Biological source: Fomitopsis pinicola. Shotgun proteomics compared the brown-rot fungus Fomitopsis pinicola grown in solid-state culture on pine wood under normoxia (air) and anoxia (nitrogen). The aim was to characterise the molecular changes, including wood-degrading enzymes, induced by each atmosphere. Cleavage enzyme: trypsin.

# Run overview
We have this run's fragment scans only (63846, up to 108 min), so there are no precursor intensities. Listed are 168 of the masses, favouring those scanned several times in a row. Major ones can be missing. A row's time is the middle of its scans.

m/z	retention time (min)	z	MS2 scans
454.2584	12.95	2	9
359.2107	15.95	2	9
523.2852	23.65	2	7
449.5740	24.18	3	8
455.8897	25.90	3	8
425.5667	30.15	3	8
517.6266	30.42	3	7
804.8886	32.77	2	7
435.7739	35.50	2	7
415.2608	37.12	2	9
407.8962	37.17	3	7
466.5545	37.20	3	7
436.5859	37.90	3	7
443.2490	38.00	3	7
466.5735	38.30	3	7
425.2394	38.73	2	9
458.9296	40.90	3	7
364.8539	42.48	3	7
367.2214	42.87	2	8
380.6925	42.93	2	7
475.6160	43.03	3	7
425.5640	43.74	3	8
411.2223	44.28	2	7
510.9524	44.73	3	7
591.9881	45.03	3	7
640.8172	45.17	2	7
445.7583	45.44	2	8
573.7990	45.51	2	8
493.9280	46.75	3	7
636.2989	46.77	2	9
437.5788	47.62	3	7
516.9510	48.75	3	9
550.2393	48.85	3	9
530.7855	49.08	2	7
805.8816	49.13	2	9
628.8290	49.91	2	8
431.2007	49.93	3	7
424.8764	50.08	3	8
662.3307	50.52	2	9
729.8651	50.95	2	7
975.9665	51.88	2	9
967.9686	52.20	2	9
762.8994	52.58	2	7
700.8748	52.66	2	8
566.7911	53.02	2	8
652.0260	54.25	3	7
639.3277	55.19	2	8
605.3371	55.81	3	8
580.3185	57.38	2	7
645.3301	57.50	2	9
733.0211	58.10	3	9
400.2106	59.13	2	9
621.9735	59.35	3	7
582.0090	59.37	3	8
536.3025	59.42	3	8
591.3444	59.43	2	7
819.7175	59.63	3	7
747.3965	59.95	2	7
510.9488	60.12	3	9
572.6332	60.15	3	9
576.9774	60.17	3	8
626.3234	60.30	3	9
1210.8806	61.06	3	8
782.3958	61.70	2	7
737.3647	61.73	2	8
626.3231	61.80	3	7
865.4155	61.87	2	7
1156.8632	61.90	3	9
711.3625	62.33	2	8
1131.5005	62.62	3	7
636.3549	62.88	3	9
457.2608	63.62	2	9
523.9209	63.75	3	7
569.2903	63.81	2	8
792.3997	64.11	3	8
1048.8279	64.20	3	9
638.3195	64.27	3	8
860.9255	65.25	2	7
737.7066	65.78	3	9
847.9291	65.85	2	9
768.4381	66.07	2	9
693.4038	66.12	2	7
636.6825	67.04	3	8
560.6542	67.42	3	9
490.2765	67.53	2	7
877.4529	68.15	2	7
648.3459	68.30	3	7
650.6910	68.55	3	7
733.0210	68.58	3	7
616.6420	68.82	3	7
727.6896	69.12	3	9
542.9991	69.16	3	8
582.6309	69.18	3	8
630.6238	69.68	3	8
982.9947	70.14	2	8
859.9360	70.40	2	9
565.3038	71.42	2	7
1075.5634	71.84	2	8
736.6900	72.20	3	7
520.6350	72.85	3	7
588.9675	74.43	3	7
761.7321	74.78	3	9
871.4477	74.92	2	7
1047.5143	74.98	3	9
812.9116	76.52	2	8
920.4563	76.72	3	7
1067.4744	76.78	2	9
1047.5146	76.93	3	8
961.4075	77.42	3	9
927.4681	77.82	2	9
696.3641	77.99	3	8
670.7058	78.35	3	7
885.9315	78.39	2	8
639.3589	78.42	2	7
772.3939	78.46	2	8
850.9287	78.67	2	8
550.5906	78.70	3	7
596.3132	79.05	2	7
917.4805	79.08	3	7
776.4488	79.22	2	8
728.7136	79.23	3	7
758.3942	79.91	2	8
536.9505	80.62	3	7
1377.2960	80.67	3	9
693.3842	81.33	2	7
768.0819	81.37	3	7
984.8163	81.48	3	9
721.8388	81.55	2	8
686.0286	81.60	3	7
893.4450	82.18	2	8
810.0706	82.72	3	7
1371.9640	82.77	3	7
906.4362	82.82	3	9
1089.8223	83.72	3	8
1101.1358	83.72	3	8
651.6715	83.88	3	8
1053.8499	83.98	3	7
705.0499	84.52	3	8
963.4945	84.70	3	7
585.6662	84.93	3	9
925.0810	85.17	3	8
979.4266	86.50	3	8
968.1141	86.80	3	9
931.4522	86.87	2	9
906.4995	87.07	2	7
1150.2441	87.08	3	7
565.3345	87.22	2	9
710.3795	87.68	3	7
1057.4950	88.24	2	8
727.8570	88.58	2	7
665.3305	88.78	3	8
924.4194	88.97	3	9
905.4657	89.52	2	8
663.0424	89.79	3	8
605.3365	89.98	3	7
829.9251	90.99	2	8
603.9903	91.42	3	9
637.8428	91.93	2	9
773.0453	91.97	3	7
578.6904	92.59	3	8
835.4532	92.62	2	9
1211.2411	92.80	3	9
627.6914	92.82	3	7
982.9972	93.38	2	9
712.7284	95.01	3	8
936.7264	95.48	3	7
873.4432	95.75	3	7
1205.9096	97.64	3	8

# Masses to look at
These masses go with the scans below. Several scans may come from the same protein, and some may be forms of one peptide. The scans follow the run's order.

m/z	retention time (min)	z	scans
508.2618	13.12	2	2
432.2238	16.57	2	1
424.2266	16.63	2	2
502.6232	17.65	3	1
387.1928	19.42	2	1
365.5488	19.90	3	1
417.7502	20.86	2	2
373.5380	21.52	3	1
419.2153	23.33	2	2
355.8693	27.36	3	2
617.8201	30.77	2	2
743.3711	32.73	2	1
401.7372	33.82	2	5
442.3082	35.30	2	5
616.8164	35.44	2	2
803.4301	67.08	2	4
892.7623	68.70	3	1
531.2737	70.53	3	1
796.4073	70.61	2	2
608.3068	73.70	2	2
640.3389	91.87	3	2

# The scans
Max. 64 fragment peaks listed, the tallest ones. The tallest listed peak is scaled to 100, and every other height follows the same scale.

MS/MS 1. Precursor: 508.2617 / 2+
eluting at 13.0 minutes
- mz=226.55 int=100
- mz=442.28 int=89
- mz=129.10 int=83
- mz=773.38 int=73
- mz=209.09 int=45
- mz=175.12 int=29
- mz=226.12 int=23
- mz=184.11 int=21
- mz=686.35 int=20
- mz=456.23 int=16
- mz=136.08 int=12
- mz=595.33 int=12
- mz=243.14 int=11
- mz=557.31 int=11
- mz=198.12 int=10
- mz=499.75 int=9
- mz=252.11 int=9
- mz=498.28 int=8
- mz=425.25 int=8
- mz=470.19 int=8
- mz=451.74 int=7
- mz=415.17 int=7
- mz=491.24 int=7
Peptide call: NKSEDPLGR
Certainty: confident, 99%
Alternatives: nothing close
Source protein: Eukaryotic translation initiation factor 3 subunit C (NIP1, S8FND6, Fomitopsis schrenkii)
Annotated peaks: y1 (175.12); b2-NH3 (226.12); b2 (243.14); y4-NH3 (425.25); y4 (442.28); p-NH3(2+) (499.75); y5 (557.31); y6 (686.35); y7 (773.38)

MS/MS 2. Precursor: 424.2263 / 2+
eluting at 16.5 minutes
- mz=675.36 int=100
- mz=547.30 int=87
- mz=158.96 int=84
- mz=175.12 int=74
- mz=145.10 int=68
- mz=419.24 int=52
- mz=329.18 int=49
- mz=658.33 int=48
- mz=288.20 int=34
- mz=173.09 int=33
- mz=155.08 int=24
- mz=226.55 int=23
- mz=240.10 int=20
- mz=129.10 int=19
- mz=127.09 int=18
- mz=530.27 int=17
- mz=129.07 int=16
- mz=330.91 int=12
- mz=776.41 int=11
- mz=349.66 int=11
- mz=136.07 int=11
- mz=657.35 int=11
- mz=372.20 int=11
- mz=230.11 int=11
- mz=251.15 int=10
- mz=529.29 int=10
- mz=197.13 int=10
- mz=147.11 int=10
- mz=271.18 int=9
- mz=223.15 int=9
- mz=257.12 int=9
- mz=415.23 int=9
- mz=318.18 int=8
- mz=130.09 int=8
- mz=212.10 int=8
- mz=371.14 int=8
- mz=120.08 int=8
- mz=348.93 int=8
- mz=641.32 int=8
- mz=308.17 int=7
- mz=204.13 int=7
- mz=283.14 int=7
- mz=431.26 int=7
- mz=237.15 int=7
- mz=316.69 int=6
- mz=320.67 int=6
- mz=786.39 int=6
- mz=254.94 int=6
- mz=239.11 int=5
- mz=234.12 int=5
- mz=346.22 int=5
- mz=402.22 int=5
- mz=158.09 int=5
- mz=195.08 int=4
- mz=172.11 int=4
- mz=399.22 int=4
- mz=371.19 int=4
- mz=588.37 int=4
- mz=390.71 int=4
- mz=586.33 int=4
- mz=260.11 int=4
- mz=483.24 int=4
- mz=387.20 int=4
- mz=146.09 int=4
Peptide call: ATQQMLR
Certainty: confident, 99%
Alternatives: nothing close
Source protein: 60S ribosomal protein L7 (FOMPIDRAFT_1024565, S8E162, Fomitopsis schrenkii)
Annotated peaks: a2 (145.10); b2-H2O (155.08); y1-NH3 (158.09); b2 (173.09); y1 (175.12); internal TQ-H2O (212.10); internal TQ (230.11); internal QQ (257.12); internal QM (260.11); y2-NH3 (271.18); b3-H2O (283.14); y2 (288.20); y3-NH3 (402.22); y3 (419.24); y4-NH3 (530.27); y4 (547.30); y5-NH3 (658.33); y5 (675.36); y6 (776.41)

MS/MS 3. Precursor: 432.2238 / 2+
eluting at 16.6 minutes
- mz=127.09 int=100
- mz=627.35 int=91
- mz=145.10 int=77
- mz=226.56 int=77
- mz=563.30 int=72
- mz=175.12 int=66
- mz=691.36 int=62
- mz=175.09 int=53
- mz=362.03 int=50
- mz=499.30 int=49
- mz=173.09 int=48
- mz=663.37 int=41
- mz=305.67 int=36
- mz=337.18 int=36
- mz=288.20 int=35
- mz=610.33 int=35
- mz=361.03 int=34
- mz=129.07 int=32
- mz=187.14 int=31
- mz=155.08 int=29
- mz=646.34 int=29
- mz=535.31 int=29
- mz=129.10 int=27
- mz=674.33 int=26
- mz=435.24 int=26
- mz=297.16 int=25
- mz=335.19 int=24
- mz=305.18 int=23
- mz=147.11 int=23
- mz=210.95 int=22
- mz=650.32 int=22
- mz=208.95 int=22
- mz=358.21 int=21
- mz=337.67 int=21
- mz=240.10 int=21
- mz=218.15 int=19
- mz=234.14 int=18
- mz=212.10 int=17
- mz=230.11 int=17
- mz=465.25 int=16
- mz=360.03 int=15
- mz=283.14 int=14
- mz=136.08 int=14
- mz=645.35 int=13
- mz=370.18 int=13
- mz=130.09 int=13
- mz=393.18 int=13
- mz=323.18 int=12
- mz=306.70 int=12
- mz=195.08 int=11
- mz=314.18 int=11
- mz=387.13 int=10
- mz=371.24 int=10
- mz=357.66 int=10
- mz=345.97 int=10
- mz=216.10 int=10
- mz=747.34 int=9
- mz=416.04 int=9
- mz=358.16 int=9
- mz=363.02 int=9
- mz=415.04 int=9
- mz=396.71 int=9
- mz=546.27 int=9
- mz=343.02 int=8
Relative to scan 2, this peptide measures about 16.00 Da heavier. Recurring here: that scan's b2, y1 and y2. Shifted by that mass: that scan's y3 to 435.24, y4 to 563.30, y5 to 691.36.
Peptide call: ATQQM(ox)LR
Certainty: confident, 99%
Alternatives: nothing close
Source protein: 60S ribosomal protein L7 (FOMPIDRAFT_1024565, S8E162, Fomitopsis schrenkii)
Annotated peaks: a2 (145.10); b2-H2O (155.08); b2 (173.09); y1 (175.12); b3-H2O (283.14); y2 (288.20); y5-NH3(2+) (337.67); y3-CH4SO (371.24); y6(2+) (396.71); y3 (435.24); y4-CH4SO (499.30); y4-NH3 (546.27); y4 (563.30); y5-CH4SO (627.35); y5-NH3 (674.33); y5 (691.36)

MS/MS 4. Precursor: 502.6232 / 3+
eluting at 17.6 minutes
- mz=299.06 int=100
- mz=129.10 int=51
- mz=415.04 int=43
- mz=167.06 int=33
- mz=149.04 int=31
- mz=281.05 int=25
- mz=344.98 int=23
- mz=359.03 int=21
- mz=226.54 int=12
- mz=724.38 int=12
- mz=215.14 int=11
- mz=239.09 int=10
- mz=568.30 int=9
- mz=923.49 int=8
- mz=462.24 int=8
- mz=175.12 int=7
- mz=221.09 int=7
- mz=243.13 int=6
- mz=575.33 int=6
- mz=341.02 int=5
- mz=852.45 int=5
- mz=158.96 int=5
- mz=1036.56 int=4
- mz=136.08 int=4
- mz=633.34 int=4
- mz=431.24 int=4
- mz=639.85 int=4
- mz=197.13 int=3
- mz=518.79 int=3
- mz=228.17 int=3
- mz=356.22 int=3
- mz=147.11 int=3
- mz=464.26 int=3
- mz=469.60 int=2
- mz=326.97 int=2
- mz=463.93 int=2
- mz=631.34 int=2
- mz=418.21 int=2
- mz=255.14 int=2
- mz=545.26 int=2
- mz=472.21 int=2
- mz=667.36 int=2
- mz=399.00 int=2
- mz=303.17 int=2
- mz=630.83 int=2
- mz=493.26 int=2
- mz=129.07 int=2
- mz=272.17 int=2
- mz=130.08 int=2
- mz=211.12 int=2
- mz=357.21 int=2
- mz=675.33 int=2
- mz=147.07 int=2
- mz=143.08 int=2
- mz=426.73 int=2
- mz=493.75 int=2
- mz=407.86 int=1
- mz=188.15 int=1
Peptide call: VKELLAQGVHQQR
Certainty: confident, 99%
Alternatives: nothing close
Source protein: Eukaryotic translation initiation factor 3 subunit C (NIP1, S8FND6, Fomitopsis schrenkii)
Annotated peaks: y1 (175.12); b2 (228.17); y2 (303.17); b3 (357.21); y7-NH3(2+) (418.21); y7(2+) (426.73); y3 (431.24); y8(2+) (462.24); y12(3+) (469.60); y9(2+) (518.79); y4 (568.30); y10(2+) (575.33); y11-H2O(2+) (630.83); y11-NH3(2+) (631.34); y11(2+) (639.85); y5 (667.36); y6 (724.38); y7 (852.45); y8 (923.49); y9 (1036.56)

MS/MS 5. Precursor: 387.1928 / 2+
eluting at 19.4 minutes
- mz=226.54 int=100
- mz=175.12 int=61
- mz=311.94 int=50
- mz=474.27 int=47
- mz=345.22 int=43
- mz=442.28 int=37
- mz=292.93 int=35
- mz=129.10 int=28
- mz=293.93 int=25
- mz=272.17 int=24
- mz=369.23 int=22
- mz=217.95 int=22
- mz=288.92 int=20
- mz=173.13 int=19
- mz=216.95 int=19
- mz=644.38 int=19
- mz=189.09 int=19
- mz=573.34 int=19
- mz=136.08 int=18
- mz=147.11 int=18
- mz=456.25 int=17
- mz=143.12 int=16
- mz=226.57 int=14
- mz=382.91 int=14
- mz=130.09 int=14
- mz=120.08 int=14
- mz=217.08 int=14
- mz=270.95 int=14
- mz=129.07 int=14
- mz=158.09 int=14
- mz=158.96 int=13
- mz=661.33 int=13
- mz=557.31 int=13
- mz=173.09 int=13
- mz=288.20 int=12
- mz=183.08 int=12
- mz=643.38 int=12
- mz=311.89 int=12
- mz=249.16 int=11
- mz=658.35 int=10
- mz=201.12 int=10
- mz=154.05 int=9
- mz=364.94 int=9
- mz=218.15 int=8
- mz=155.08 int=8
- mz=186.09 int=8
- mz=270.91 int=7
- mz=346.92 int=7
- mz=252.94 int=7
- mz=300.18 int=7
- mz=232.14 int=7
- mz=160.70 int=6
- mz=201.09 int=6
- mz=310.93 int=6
Compared with scan 1, the neutral mass is about 242.14 Da lighter. Shared peaks include scan 1's y1, y4 and y5.
Peptide call: SEDPLGR
Certainty: fairly confident, 95%
Alternatives: nothing close
Source protein: Eukaryotic translation initiation factor 3 subunit C (NIP1, S8FND6, Fomitopsis schrenkii)
Annotated peaks: y1-NH3 (158.09); y1 (175.12); a2 (189.09); b2 (217.08); y2 (232.14); y3 (345.22); y4 (442.28); y5 (557.31)

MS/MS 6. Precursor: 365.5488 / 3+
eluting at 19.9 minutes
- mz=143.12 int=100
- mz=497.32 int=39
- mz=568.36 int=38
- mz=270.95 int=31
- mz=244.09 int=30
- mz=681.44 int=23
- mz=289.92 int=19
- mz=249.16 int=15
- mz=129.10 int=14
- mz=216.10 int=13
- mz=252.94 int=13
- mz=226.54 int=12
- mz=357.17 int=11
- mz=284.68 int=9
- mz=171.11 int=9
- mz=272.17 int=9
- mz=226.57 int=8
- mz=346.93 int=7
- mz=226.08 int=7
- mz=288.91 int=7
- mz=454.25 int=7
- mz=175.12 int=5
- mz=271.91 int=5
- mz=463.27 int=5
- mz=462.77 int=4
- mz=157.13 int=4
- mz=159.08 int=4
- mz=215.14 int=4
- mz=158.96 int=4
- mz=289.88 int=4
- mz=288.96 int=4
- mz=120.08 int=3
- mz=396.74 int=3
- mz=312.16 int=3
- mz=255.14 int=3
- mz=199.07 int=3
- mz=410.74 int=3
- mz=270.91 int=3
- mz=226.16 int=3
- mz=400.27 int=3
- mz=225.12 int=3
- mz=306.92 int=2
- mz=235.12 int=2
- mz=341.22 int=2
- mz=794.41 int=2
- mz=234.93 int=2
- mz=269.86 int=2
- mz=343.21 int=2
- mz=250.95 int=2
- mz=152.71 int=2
Peptide call: GINEIAPKPR
Certainty: confident, 99%
Alternatives: nothing close
Source protein: 60S ribosomal protein L7 (FOMPIDRAFT_1024565, S8E162, Fomitopsis schrenkii)
Annotated peaks: a2 (143.12); b2 (171.11); y1 (175.12); internal NE-CO (216.10); internal NE-H2O (226.08); internal PK (226.16); internal NE (244.09); y4(2+) (249.16); y2-NH3 (255.14); y2 (272.17); y5(2+) (284.68); y6(2+) (341.22); y7-H2O(2+) (396.74); y3 (400.27); y8-NH3(2+) (454.25); y8(2+) (462.77); y8(2+)+i (463.27); y4 (497.32); y5 (568.36); y6 (681.44)

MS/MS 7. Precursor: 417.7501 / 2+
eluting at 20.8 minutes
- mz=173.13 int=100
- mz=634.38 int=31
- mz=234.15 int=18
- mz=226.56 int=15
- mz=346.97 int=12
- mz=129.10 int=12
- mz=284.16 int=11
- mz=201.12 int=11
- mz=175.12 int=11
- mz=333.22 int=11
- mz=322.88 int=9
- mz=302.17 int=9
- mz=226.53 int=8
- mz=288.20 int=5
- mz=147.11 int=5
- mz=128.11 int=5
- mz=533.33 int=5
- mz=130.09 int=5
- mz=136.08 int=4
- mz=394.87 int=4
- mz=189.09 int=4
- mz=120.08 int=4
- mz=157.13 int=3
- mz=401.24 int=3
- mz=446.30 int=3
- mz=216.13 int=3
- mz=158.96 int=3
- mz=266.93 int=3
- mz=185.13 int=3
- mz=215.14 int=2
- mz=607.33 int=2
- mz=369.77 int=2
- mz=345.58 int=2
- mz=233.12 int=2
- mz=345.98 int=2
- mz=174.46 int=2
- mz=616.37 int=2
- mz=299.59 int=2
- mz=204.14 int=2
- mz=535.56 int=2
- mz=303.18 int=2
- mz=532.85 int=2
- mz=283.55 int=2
Peptide call: TVTSIVSK
Certainty: confident, 99%
Alternatives: nothing close
Source protein: Eukaryotic translation initiation factor 3 subunit C (NIP1, S8FND6, Fomitopsis schrenkii)
Annotated peaks: y1-H2O (129.10); y1-NH3 (130.09); y1 (147.11); a2 (173.13); internal TS (189.09); b2 (201.12); y4-NH3(2+) (215.14); y2-H2O (216.13); y2 (234.15); b3-H2O (284.16); b3 (302.17); y3 (333.22); internal VTSI (401.24); y4 (446.30); y5 (533.33); y6-H2O (616.37); y6 (634.38)

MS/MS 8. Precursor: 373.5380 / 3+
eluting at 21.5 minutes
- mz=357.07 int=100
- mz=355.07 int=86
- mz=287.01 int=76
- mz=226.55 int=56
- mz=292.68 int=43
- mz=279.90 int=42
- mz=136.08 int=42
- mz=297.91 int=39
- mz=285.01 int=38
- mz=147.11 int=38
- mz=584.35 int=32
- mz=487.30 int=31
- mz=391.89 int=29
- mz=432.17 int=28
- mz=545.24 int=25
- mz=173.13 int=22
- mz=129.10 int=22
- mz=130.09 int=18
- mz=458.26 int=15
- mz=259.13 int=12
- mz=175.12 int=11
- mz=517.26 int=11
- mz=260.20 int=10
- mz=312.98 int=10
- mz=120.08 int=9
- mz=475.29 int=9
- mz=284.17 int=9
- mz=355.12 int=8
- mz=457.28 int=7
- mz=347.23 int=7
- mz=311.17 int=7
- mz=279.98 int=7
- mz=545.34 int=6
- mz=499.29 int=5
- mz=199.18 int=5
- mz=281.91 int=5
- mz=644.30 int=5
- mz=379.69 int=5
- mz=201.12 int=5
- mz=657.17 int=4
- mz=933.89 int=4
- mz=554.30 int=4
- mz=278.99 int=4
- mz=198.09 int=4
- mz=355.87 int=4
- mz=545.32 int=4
Peptide call: C(cam)RDLVQSIK
Certainty: confident, 99%
Alternatives: nothing close
Source protein: Eukaryotic translation initiation factor 3 subunit C (NIP1, S8FND6, Fomitopsis schrenkii)
Annotated peaks: y1-H2O (129.10); y1-NH3 (130.09); y1 (147.11); y2 (260.20); y3 (347.23); b3 (432.17); y4-H2O (457.28); y4-NH3 (458.26); y4 (475.29); a4 (517.26); b4 (545.24)

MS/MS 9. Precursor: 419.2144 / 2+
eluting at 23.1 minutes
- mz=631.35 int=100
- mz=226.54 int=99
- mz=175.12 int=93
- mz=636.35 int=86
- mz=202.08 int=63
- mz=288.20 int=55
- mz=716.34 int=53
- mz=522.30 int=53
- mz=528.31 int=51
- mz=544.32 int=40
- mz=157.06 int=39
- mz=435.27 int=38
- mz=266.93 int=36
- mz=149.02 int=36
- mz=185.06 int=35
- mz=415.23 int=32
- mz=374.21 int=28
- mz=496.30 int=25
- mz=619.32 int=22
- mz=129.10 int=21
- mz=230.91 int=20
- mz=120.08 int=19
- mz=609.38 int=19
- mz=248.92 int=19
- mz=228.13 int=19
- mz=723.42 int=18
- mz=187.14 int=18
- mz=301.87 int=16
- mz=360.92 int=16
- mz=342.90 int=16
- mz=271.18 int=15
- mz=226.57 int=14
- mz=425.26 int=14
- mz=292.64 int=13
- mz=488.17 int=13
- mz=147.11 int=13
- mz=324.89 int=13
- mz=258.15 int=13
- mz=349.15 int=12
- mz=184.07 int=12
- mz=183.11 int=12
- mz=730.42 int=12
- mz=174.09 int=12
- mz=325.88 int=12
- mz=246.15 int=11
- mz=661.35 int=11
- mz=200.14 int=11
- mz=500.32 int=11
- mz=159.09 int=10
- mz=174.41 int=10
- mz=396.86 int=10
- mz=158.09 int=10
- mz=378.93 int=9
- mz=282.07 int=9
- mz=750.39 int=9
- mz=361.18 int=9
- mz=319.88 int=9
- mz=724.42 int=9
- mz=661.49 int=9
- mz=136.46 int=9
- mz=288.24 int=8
Peptide call: SNNSFLR
Certainty: confident, 99%
Alternatives: nothing close
Source protein: Eukaryotic translation initiation factor 3 subunit C (NIP1, S8FND6, Fomitopsis schrenkii)
Annotated peaks: immonium F (120.08); y1-NH3 (158.09); a2 (174.09); y1 (175.12); b2-H2O (184.07); b2-NH3 (185.06); b2 (202.08); y2-NH3 (271.18); y2 (288.20); internal NSF (349.15); y3 (435.27); y4 (522.30); y5-NH3 (619.32); y5 (636.35); y6 (750.39)

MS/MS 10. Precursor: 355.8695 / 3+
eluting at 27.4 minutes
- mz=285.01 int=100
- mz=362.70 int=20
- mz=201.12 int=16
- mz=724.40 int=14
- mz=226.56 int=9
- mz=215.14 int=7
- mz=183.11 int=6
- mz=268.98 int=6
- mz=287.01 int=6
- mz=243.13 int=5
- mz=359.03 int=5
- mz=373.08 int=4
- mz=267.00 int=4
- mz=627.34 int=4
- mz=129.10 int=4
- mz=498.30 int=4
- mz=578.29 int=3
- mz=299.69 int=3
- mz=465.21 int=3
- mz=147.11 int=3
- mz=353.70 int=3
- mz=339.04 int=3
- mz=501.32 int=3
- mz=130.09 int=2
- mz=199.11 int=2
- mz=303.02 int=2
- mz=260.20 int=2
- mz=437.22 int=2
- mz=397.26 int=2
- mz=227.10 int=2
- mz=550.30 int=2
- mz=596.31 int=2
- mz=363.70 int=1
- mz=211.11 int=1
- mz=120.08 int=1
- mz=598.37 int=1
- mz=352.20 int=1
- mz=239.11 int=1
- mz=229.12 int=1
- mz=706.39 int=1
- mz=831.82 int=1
Peptide call: IEVPETHLK
Certainty: confident, 99%
Alternatives: nothing close
Source protein: 60S ribosomal protein L7 (FOMPIDRAFT_1024565, S8E162, Fomitopsis schrenkii)
Annotated peaks: y1-H2O (129.10); y1-NH3 (130.09); y1 (147.11); a2 (215.14); b2 (243.13); y2 (260.20); internal THL (352.20); y6-H2O(2+) (353.70); y6(2+) (362.70); y3 (397.26); internal PETH (465.21); y4 (498.30); internal PETHL (578.29); y5 (627.34); y6-H2O (706.39); y6 (724.40)

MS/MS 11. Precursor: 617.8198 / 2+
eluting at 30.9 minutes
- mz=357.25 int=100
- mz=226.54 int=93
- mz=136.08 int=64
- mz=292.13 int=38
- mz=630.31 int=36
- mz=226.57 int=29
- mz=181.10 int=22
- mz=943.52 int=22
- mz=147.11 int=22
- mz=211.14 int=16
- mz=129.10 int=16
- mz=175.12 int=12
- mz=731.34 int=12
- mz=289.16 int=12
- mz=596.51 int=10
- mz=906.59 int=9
Peptide call: YQVLTPEQEK
Certainty: fairly confident, 90%
Alternatives: nothing close
Source protein: Eukaryotic translation initiation factor 3 subunit C (NIP1, S8FND6, Fomitopsis schrenkii)
Annotated peaks: y1-H2O (129.10); immonium Y (136.08); y1 (147.11); b2 (292.13); y5 (630.31); y8 (943.52)

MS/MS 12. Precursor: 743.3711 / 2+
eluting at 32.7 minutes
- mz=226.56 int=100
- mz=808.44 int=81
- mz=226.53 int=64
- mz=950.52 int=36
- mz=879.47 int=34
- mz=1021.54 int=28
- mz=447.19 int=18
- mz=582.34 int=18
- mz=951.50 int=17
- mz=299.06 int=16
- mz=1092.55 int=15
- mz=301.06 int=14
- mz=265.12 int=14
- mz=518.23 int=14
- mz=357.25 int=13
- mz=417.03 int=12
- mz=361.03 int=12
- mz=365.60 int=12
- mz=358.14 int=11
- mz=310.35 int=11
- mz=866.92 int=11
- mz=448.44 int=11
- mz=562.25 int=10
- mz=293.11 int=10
Peptide call: EYTAAAAPEAPAAPR
Certainty: fairly confident, 90%
Alternatives: nothing close
Source protein: Eukaryotic translation initiation factor 3 subunit C (NIP1, S8FND6, Fomitopsis schrenkii)
Annotated peaks: a2 (265.12); b2 (293.11); b4-H2O (447.19); b5-H2O (518.23); y6 (582.34); y8 (808.44); y9 (879.47); y10 (950.52); y11 (1021.54)

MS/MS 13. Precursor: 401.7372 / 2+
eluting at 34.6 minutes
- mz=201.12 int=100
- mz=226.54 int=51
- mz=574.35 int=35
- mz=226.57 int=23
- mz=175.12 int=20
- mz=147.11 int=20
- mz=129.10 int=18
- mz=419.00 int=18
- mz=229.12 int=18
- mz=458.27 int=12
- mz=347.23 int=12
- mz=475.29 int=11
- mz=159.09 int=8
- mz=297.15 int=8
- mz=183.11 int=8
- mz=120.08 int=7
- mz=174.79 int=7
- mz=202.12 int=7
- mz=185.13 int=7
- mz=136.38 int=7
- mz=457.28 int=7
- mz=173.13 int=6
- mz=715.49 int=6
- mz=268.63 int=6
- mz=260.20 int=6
Relative to scan 8, this peptide measures about 316.13 Da lighter. The peaks in common include that scan's y1, y2, y3 and y4. Shifted by that mass: scan 8's b4 to 229.12 (b2 here).
Peptide call: DLVQSIK
Certainty: confident, 99%
Alternatives: nothing close
Source protein: Eukaryotic translation initiation factor 3 subunit C (NIP1, S8FND6, Fomitopsis schrenkii)
Annotated peaks: y1-H2O (129.10); y1 (147.11); a2 (201.12); b2 (229.12); y2 (260.20); y3 (347.23); y4-H2O (457.28); y4-NH3 (458.27); y4 (475.29); y5 (574.35)

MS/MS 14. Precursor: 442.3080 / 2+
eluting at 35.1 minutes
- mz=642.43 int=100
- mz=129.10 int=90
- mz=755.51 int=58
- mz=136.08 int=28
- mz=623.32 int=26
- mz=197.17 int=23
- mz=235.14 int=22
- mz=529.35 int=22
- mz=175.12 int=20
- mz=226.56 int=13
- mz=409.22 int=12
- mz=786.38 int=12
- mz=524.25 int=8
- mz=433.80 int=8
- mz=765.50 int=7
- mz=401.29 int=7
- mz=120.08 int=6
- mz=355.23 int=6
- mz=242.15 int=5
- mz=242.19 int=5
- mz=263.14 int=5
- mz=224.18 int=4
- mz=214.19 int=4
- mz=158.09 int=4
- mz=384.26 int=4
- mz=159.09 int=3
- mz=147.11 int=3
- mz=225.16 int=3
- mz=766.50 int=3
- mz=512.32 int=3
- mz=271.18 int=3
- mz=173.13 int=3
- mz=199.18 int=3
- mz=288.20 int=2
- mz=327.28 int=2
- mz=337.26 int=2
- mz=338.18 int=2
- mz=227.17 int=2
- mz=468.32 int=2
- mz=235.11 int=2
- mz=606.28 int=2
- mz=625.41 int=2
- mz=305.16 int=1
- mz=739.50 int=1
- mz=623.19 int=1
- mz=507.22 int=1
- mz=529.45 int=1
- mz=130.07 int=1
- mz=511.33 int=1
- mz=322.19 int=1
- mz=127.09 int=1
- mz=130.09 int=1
Peptide call: KILQLLR
Certainty: confident, 98%
Alternatives: nothing close
Source protein: 60S ribosomal protein L7 (FOMPIDRAFT_1024565, S8E162, Fomitopsis schrenkii)
Annotated peaks: y1-NH3 (158.09); y1 (175.12); internal IL-CO (199.18); a2 (214.19); b2-H2O (224.18); b2-NH3 (225.16); internal IL (227.17); b2 (242.19); y2-NH3 (271.18); y2 (288.20); a3 (327.28); b3-H2O (337.26); y3-NH3 (384.26); y3 (401.29); p-NH3(2+) (433.80); y4-H2O (511.33); y4-NH3 (512.32); y4 (529.35); y5 (642.43); y6 (755.51)

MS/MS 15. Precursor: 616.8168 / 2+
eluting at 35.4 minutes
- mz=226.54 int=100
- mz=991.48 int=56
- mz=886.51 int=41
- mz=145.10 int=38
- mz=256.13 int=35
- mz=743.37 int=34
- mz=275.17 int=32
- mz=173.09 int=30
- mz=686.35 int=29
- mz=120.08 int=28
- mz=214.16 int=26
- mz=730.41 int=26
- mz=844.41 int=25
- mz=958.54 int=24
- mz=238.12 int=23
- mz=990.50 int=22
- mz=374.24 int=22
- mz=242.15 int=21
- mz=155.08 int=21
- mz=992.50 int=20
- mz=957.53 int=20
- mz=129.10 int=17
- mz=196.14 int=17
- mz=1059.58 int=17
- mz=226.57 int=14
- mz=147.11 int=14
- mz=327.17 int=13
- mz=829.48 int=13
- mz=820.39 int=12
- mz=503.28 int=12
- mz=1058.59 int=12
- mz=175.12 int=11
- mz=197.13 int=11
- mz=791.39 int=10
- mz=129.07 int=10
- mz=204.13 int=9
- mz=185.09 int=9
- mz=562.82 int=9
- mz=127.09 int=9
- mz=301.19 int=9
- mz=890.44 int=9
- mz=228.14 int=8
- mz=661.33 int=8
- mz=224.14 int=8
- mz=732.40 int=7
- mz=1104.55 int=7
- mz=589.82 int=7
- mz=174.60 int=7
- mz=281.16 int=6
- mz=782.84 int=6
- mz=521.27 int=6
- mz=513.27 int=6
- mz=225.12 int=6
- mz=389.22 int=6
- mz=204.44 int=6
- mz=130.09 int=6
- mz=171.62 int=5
Peptide call: QIFTGPPESTR
Certainty: confident, 99%
Alternatives: nothing close
Source protein: Eukaryotic translation initiation factor 3 subunit C (NIP1, S8FND6, Fomitopsis schrenkii)
Annotated peaks: immonium F (120.08); y1 (175.12); a2 (214.16); b2-H2O (224.14); b2-NH3 (225.12); internal TGP-H2O (238.12); b2 (242.15); internal TGP (256.13); b3 (389.22); y6 (686.35); y7 (743.37); y8 (844.41); y9 (991.48)
Likely co-fragmented peptide: ATTAGVNLEVGAK, charge 2, m/z 615.84; its peaks: y1 (147.11); b2 (173.09); y3 (275.17); y4 (374.24); y5 (503.28); y7 (730.41); y8 (829.48)

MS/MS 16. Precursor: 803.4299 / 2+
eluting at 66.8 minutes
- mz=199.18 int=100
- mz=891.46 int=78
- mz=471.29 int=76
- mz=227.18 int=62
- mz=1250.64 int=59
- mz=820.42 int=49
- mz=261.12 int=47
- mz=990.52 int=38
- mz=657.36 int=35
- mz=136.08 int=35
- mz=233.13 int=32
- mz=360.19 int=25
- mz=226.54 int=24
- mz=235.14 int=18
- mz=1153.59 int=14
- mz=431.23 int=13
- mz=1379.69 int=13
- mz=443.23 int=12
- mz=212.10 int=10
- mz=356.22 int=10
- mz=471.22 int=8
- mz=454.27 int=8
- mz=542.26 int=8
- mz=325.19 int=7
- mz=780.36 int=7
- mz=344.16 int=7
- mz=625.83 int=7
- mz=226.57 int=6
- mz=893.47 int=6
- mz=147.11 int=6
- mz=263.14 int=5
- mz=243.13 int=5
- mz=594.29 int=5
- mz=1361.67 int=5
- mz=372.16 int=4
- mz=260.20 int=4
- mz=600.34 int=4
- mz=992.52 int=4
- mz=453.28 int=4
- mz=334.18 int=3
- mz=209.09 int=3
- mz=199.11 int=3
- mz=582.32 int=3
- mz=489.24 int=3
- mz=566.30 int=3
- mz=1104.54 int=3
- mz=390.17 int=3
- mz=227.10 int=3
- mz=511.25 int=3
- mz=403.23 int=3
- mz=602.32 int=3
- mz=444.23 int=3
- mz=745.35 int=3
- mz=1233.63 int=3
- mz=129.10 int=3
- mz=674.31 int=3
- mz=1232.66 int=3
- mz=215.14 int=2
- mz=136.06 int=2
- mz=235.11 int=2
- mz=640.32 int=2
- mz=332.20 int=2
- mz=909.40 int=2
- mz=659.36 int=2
Peptide call: LIEPYVAYGEPNLK
Certainty: confident, 99%
Alternatives: nothing close
Source protein: 60S ribosomal protein L7 (FOMPIDRAFT_1024565, S8E162, Fomitopsis schrenkii)
Annotated peaks: y1-H2O (129.10); immonium Y (136.08); y1 (147.11); internal EP-CO (199.11); a2 (199.18); internal EP-H2O (209.09); internal PN (212.10); internal IE-CO (215.14); internal EP (227.10); b2 (227.18); internal PY-CO (233.13); internal YV-CO (235.14); internal IE (243.13); y2 (260.20); internal PY (261.12); internal YV (263.14); internal PNL (325.19); internal YVA (334.18); b3 (356.22); internal PYV (360.19); internal EPY-H2O (372.16); internal EPY (390.17); internal PYVA (431.23); y4-NH3 (454.27); y4 (471.29); internal EPYV (489.24); y5-H2O (582.32); internal PYVAY (594.29); y5 (600.34); y11(2+) (625.83); y6 (657.36); y7 (820.42); y8 (891.46); y9 (990.52); y10 (1153.59); y11-NH3 (1233.63); y11 (1250.64); y12-H2O (1361.67); y12 (1379.69)

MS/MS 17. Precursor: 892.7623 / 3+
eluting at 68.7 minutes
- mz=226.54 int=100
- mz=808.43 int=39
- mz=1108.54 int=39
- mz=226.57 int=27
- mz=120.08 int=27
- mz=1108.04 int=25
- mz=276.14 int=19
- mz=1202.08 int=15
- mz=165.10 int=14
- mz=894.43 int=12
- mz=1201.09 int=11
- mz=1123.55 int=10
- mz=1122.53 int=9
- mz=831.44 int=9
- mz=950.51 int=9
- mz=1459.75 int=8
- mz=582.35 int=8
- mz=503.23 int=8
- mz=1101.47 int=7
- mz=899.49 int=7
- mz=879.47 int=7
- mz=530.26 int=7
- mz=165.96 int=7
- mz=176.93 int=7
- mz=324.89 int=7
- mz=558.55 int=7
Relative to scan 12, this peptide measures about 1190.54 Da heavier. Shared peaks include scan 12's y6, y8, y9 and y10.
Peptide call: FQADPEAFEREYTAAAAPEAPAAPR
Certainty: fairly confident, 90%
Alternatives: nothing close
Source protein: Eukaryotic translation initiation factor 3 subunit C (NIP1, S8FND6, Fomitopsis schrenkii)
Annotated peaks: immonium F (120.08); b2 (276.14); y6 (582.35); y8 (808.43); y9 (879.47); y10 (950.51); y21(2+) (1108.04); y21(2+)+i (1108.54); y23(2+) (1201.09)

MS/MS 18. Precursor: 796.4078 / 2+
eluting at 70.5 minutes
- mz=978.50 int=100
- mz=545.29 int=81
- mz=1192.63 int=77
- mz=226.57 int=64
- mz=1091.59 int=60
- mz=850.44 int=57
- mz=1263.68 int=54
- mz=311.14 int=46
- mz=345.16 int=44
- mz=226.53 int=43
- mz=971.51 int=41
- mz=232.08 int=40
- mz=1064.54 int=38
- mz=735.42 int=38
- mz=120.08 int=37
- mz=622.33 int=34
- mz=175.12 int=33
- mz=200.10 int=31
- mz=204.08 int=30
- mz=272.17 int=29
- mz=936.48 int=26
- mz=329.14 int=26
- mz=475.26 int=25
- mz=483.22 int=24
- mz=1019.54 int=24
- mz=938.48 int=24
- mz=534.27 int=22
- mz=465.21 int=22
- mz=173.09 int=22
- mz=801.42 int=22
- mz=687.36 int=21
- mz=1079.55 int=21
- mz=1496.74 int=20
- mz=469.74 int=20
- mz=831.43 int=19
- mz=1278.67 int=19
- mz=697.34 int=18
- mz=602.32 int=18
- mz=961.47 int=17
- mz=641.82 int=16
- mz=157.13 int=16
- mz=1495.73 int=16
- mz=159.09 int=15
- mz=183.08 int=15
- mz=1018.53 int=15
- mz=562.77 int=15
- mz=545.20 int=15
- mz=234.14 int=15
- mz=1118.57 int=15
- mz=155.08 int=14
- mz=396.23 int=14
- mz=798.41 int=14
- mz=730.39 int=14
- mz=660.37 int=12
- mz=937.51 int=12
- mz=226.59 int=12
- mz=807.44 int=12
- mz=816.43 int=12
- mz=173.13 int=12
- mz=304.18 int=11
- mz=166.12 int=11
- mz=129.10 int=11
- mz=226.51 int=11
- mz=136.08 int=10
Peptide call: EAQATLQDIFATQR
Certainty: confident, 99%
Alternatives: nothing close
Source protein: Eukaryotic translation initiation factor 3 subunit C (NIP1, S8FND6, Fomitopsis schrenkii)
Annotated peaks: immonium F (120.08); a2 (173.09); y1 (175.12); b2-H2O (183.08); b3-H2O (311.14); b3 (329.14); y4 (475.26); b5-H2O (483.22); y5 (622.33); y12-H2O(2+) (687.36); y6 (735.42); y7 (850.44); y8-NH3 (961.47); y8 (978.50); y9 (1091.59); y10 (1192.63); y11 (1263.68)

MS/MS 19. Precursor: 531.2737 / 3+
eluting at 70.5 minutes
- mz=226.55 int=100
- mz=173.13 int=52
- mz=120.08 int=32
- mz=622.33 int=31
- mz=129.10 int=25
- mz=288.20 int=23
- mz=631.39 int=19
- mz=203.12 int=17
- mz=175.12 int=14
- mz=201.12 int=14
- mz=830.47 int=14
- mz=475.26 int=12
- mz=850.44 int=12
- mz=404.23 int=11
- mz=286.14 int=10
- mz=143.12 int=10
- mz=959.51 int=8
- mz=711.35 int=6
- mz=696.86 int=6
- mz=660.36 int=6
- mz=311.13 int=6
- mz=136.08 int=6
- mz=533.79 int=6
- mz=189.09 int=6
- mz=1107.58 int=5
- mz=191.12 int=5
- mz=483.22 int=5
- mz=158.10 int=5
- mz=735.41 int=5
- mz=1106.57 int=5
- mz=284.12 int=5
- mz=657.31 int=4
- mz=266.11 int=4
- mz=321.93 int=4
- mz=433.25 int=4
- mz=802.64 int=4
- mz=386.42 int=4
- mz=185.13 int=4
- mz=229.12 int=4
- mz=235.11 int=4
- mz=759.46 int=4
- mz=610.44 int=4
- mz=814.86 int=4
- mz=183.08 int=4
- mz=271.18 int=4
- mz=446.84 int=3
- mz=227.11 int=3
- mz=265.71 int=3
The same neutral mass as scan 18, at another charge and at about the same time. Recurring here: that scan's y1, y4, y5, y6 and y7.
Peptide call: EAQATLQDIFATQR
Certainty: fairly confident, 90%
Alternatives: nothing close
Source protein: Eukaryotic translation initiation factor 3 subunit C (NIP1, S8FND6, Fomitopsis schrenkii)
Annotated peaks: immonium F (120.08); y1 (175.12); b2-H2O (183.08); b3-H2O (311.13); y3 (404.23); internal IFAT (433.25); y4 (475.26); b5-H2O (483.22); y5 (622.33); y6 (735.41); y7 (850.44)

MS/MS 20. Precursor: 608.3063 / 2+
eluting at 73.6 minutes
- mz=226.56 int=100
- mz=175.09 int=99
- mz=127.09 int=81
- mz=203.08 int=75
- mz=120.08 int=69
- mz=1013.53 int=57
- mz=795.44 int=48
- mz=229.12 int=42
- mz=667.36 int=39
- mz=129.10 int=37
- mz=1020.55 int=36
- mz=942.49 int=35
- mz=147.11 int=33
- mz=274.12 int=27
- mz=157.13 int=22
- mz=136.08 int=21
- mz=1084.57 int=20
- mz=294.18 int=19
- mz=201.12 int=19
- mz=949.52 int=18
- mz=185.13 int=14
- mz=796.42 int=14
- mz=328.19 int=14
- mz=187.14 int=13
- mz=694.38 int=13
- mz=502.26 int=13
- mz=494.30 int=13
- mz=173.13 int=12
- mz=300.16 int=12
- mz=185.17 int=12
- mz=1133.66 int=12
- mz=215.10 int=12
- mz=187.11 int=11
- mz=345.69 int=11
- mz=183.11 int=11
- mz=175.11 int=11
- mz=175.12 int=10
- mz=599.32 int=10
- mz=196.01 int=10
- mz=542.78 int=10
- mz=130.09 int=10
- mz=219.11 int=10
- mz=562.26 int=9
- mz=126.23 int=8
Peptide call: AMAFTAESIFK
Certainty: confident, 99%
Alternatives: nothing close
Source protein: Eukaryotic translation initiation factor 3 subunit C (NIP1, S8FND6, Fomitopsis schrenkii)
Annotated peaks: immonium F (120.08); y1-H2O (129.10); y1-NH3 (130.09); y1 (147.11); internal SI-CO (173.13); a2 (175.09); internal SI-H2O (183.11); internal SI (201.12); b2 (203.08); internal AF (219.11); b3 (274.12); y2 (294.18); y4 (494.30); y6 (694.38); y8 (942.49); y9 (1013.53)

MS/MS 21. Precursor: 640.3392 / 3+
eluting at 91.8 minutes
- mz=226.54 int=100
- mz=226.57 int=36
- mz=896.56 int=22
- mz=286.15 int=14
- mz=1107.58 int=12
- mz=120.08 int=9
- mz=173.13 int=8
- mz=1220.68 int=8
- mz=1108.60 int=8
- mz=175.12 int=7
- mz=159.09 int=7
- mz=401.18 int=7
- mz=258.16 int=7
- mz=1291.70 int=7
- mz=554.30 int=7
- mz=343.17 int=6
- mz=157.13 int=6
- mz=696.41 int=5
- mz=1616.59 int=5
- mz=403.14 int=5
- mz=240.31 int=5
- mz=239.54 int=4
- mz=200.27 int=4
Peptide call: INDWVAISNEFDKLVR
Certainty: fairly confident, 90%
Alternatives: nothing close
Source protein: Eukaryotic translation initiation factor 3 subunit C (NIP1, S8FND6, Fomitopsis schrenkii)
Annotated peaks: immonium F (120.08); immonium W (159.09); y1 (175.12); b3 (343.17); y9(2+) (554.30); y9 (1107.58); y10 (1220.68); y11 (1291.70)

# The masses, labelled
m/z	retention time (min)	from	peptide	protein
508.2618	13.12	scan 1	NKSEDPLGR	NIP1
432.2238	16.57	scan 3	ATQQM(ox)LR	60S ribosomal protein L7 (S8E162)
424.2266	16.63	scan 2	ATQQMLR	60S ribosomal protein L7 (S8E162)
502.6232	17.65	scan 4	VKELLAQGVHQQR	NIP1
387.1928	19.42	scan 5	SEDPLGR	NIP1
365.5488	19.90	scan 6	GINEIAPKPR	60S ribosomal protein L7 (S8E162)
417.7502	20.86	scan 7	TVTSIVSK	NIP1
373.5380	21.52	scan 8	C(cam)RDLVQSIK	NIP1
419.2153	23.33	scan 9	SNNSFLR	NIP1
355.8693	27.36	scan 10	IEVPETHLK	60S ribosomal protein L7 (S8E162)
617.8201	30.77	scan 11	YQVLTPEQEK	NIP1
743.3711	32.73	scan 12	EYTAAAAPEAPAAPR	NIP1
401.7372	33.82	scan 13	DLVQSIK	NIP1
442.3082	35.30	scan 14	KILQLLR	60S ribosomal protein L7 (S8E162)
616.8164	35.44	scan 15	QIFTGPPESTR	NIP1
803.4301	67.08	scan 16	LIEPYVAYGEPNLK	60S ribosomal protein L7 (S8E162)
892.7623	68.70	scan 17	FQADPEAFEREYTAAAAPEAPAAPR	NIP1
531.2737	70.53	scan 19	EAQATLQDIFATQR	NIP1
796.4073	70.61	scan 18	EAQATLQDIFATQR	NIP1
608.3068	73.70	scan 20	AMAFTAESIFK	NIP1
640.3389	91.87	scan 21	INDWVAISNEFDKLVR	NIP1

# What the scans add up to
- Scans 1, 4, 5, 7, 8, 9, 11, 12, 13, 15, 17, 18, 19, 20 and 21: 14 peptides of Eukaryotic translation initiation factor 3 subunit C (NIP1, S8FND6, Fomitopsis schrenkii). These scans cover residues 99-114, 184-208, 236-246, 409-417, 472-478, 541-577, 638-648, 666-674 and 727-734 of its 852 residues.
- Scans 2, 3, 6, 10, 14 and 16: 5 peptides of 60S ribosomal protein L7 (FOMPIDRAFT_1024565, S8E162, Fomitopsis schrenkii). These scans cover residues 13-21, 98-114 and 129-149 of its 250 residues.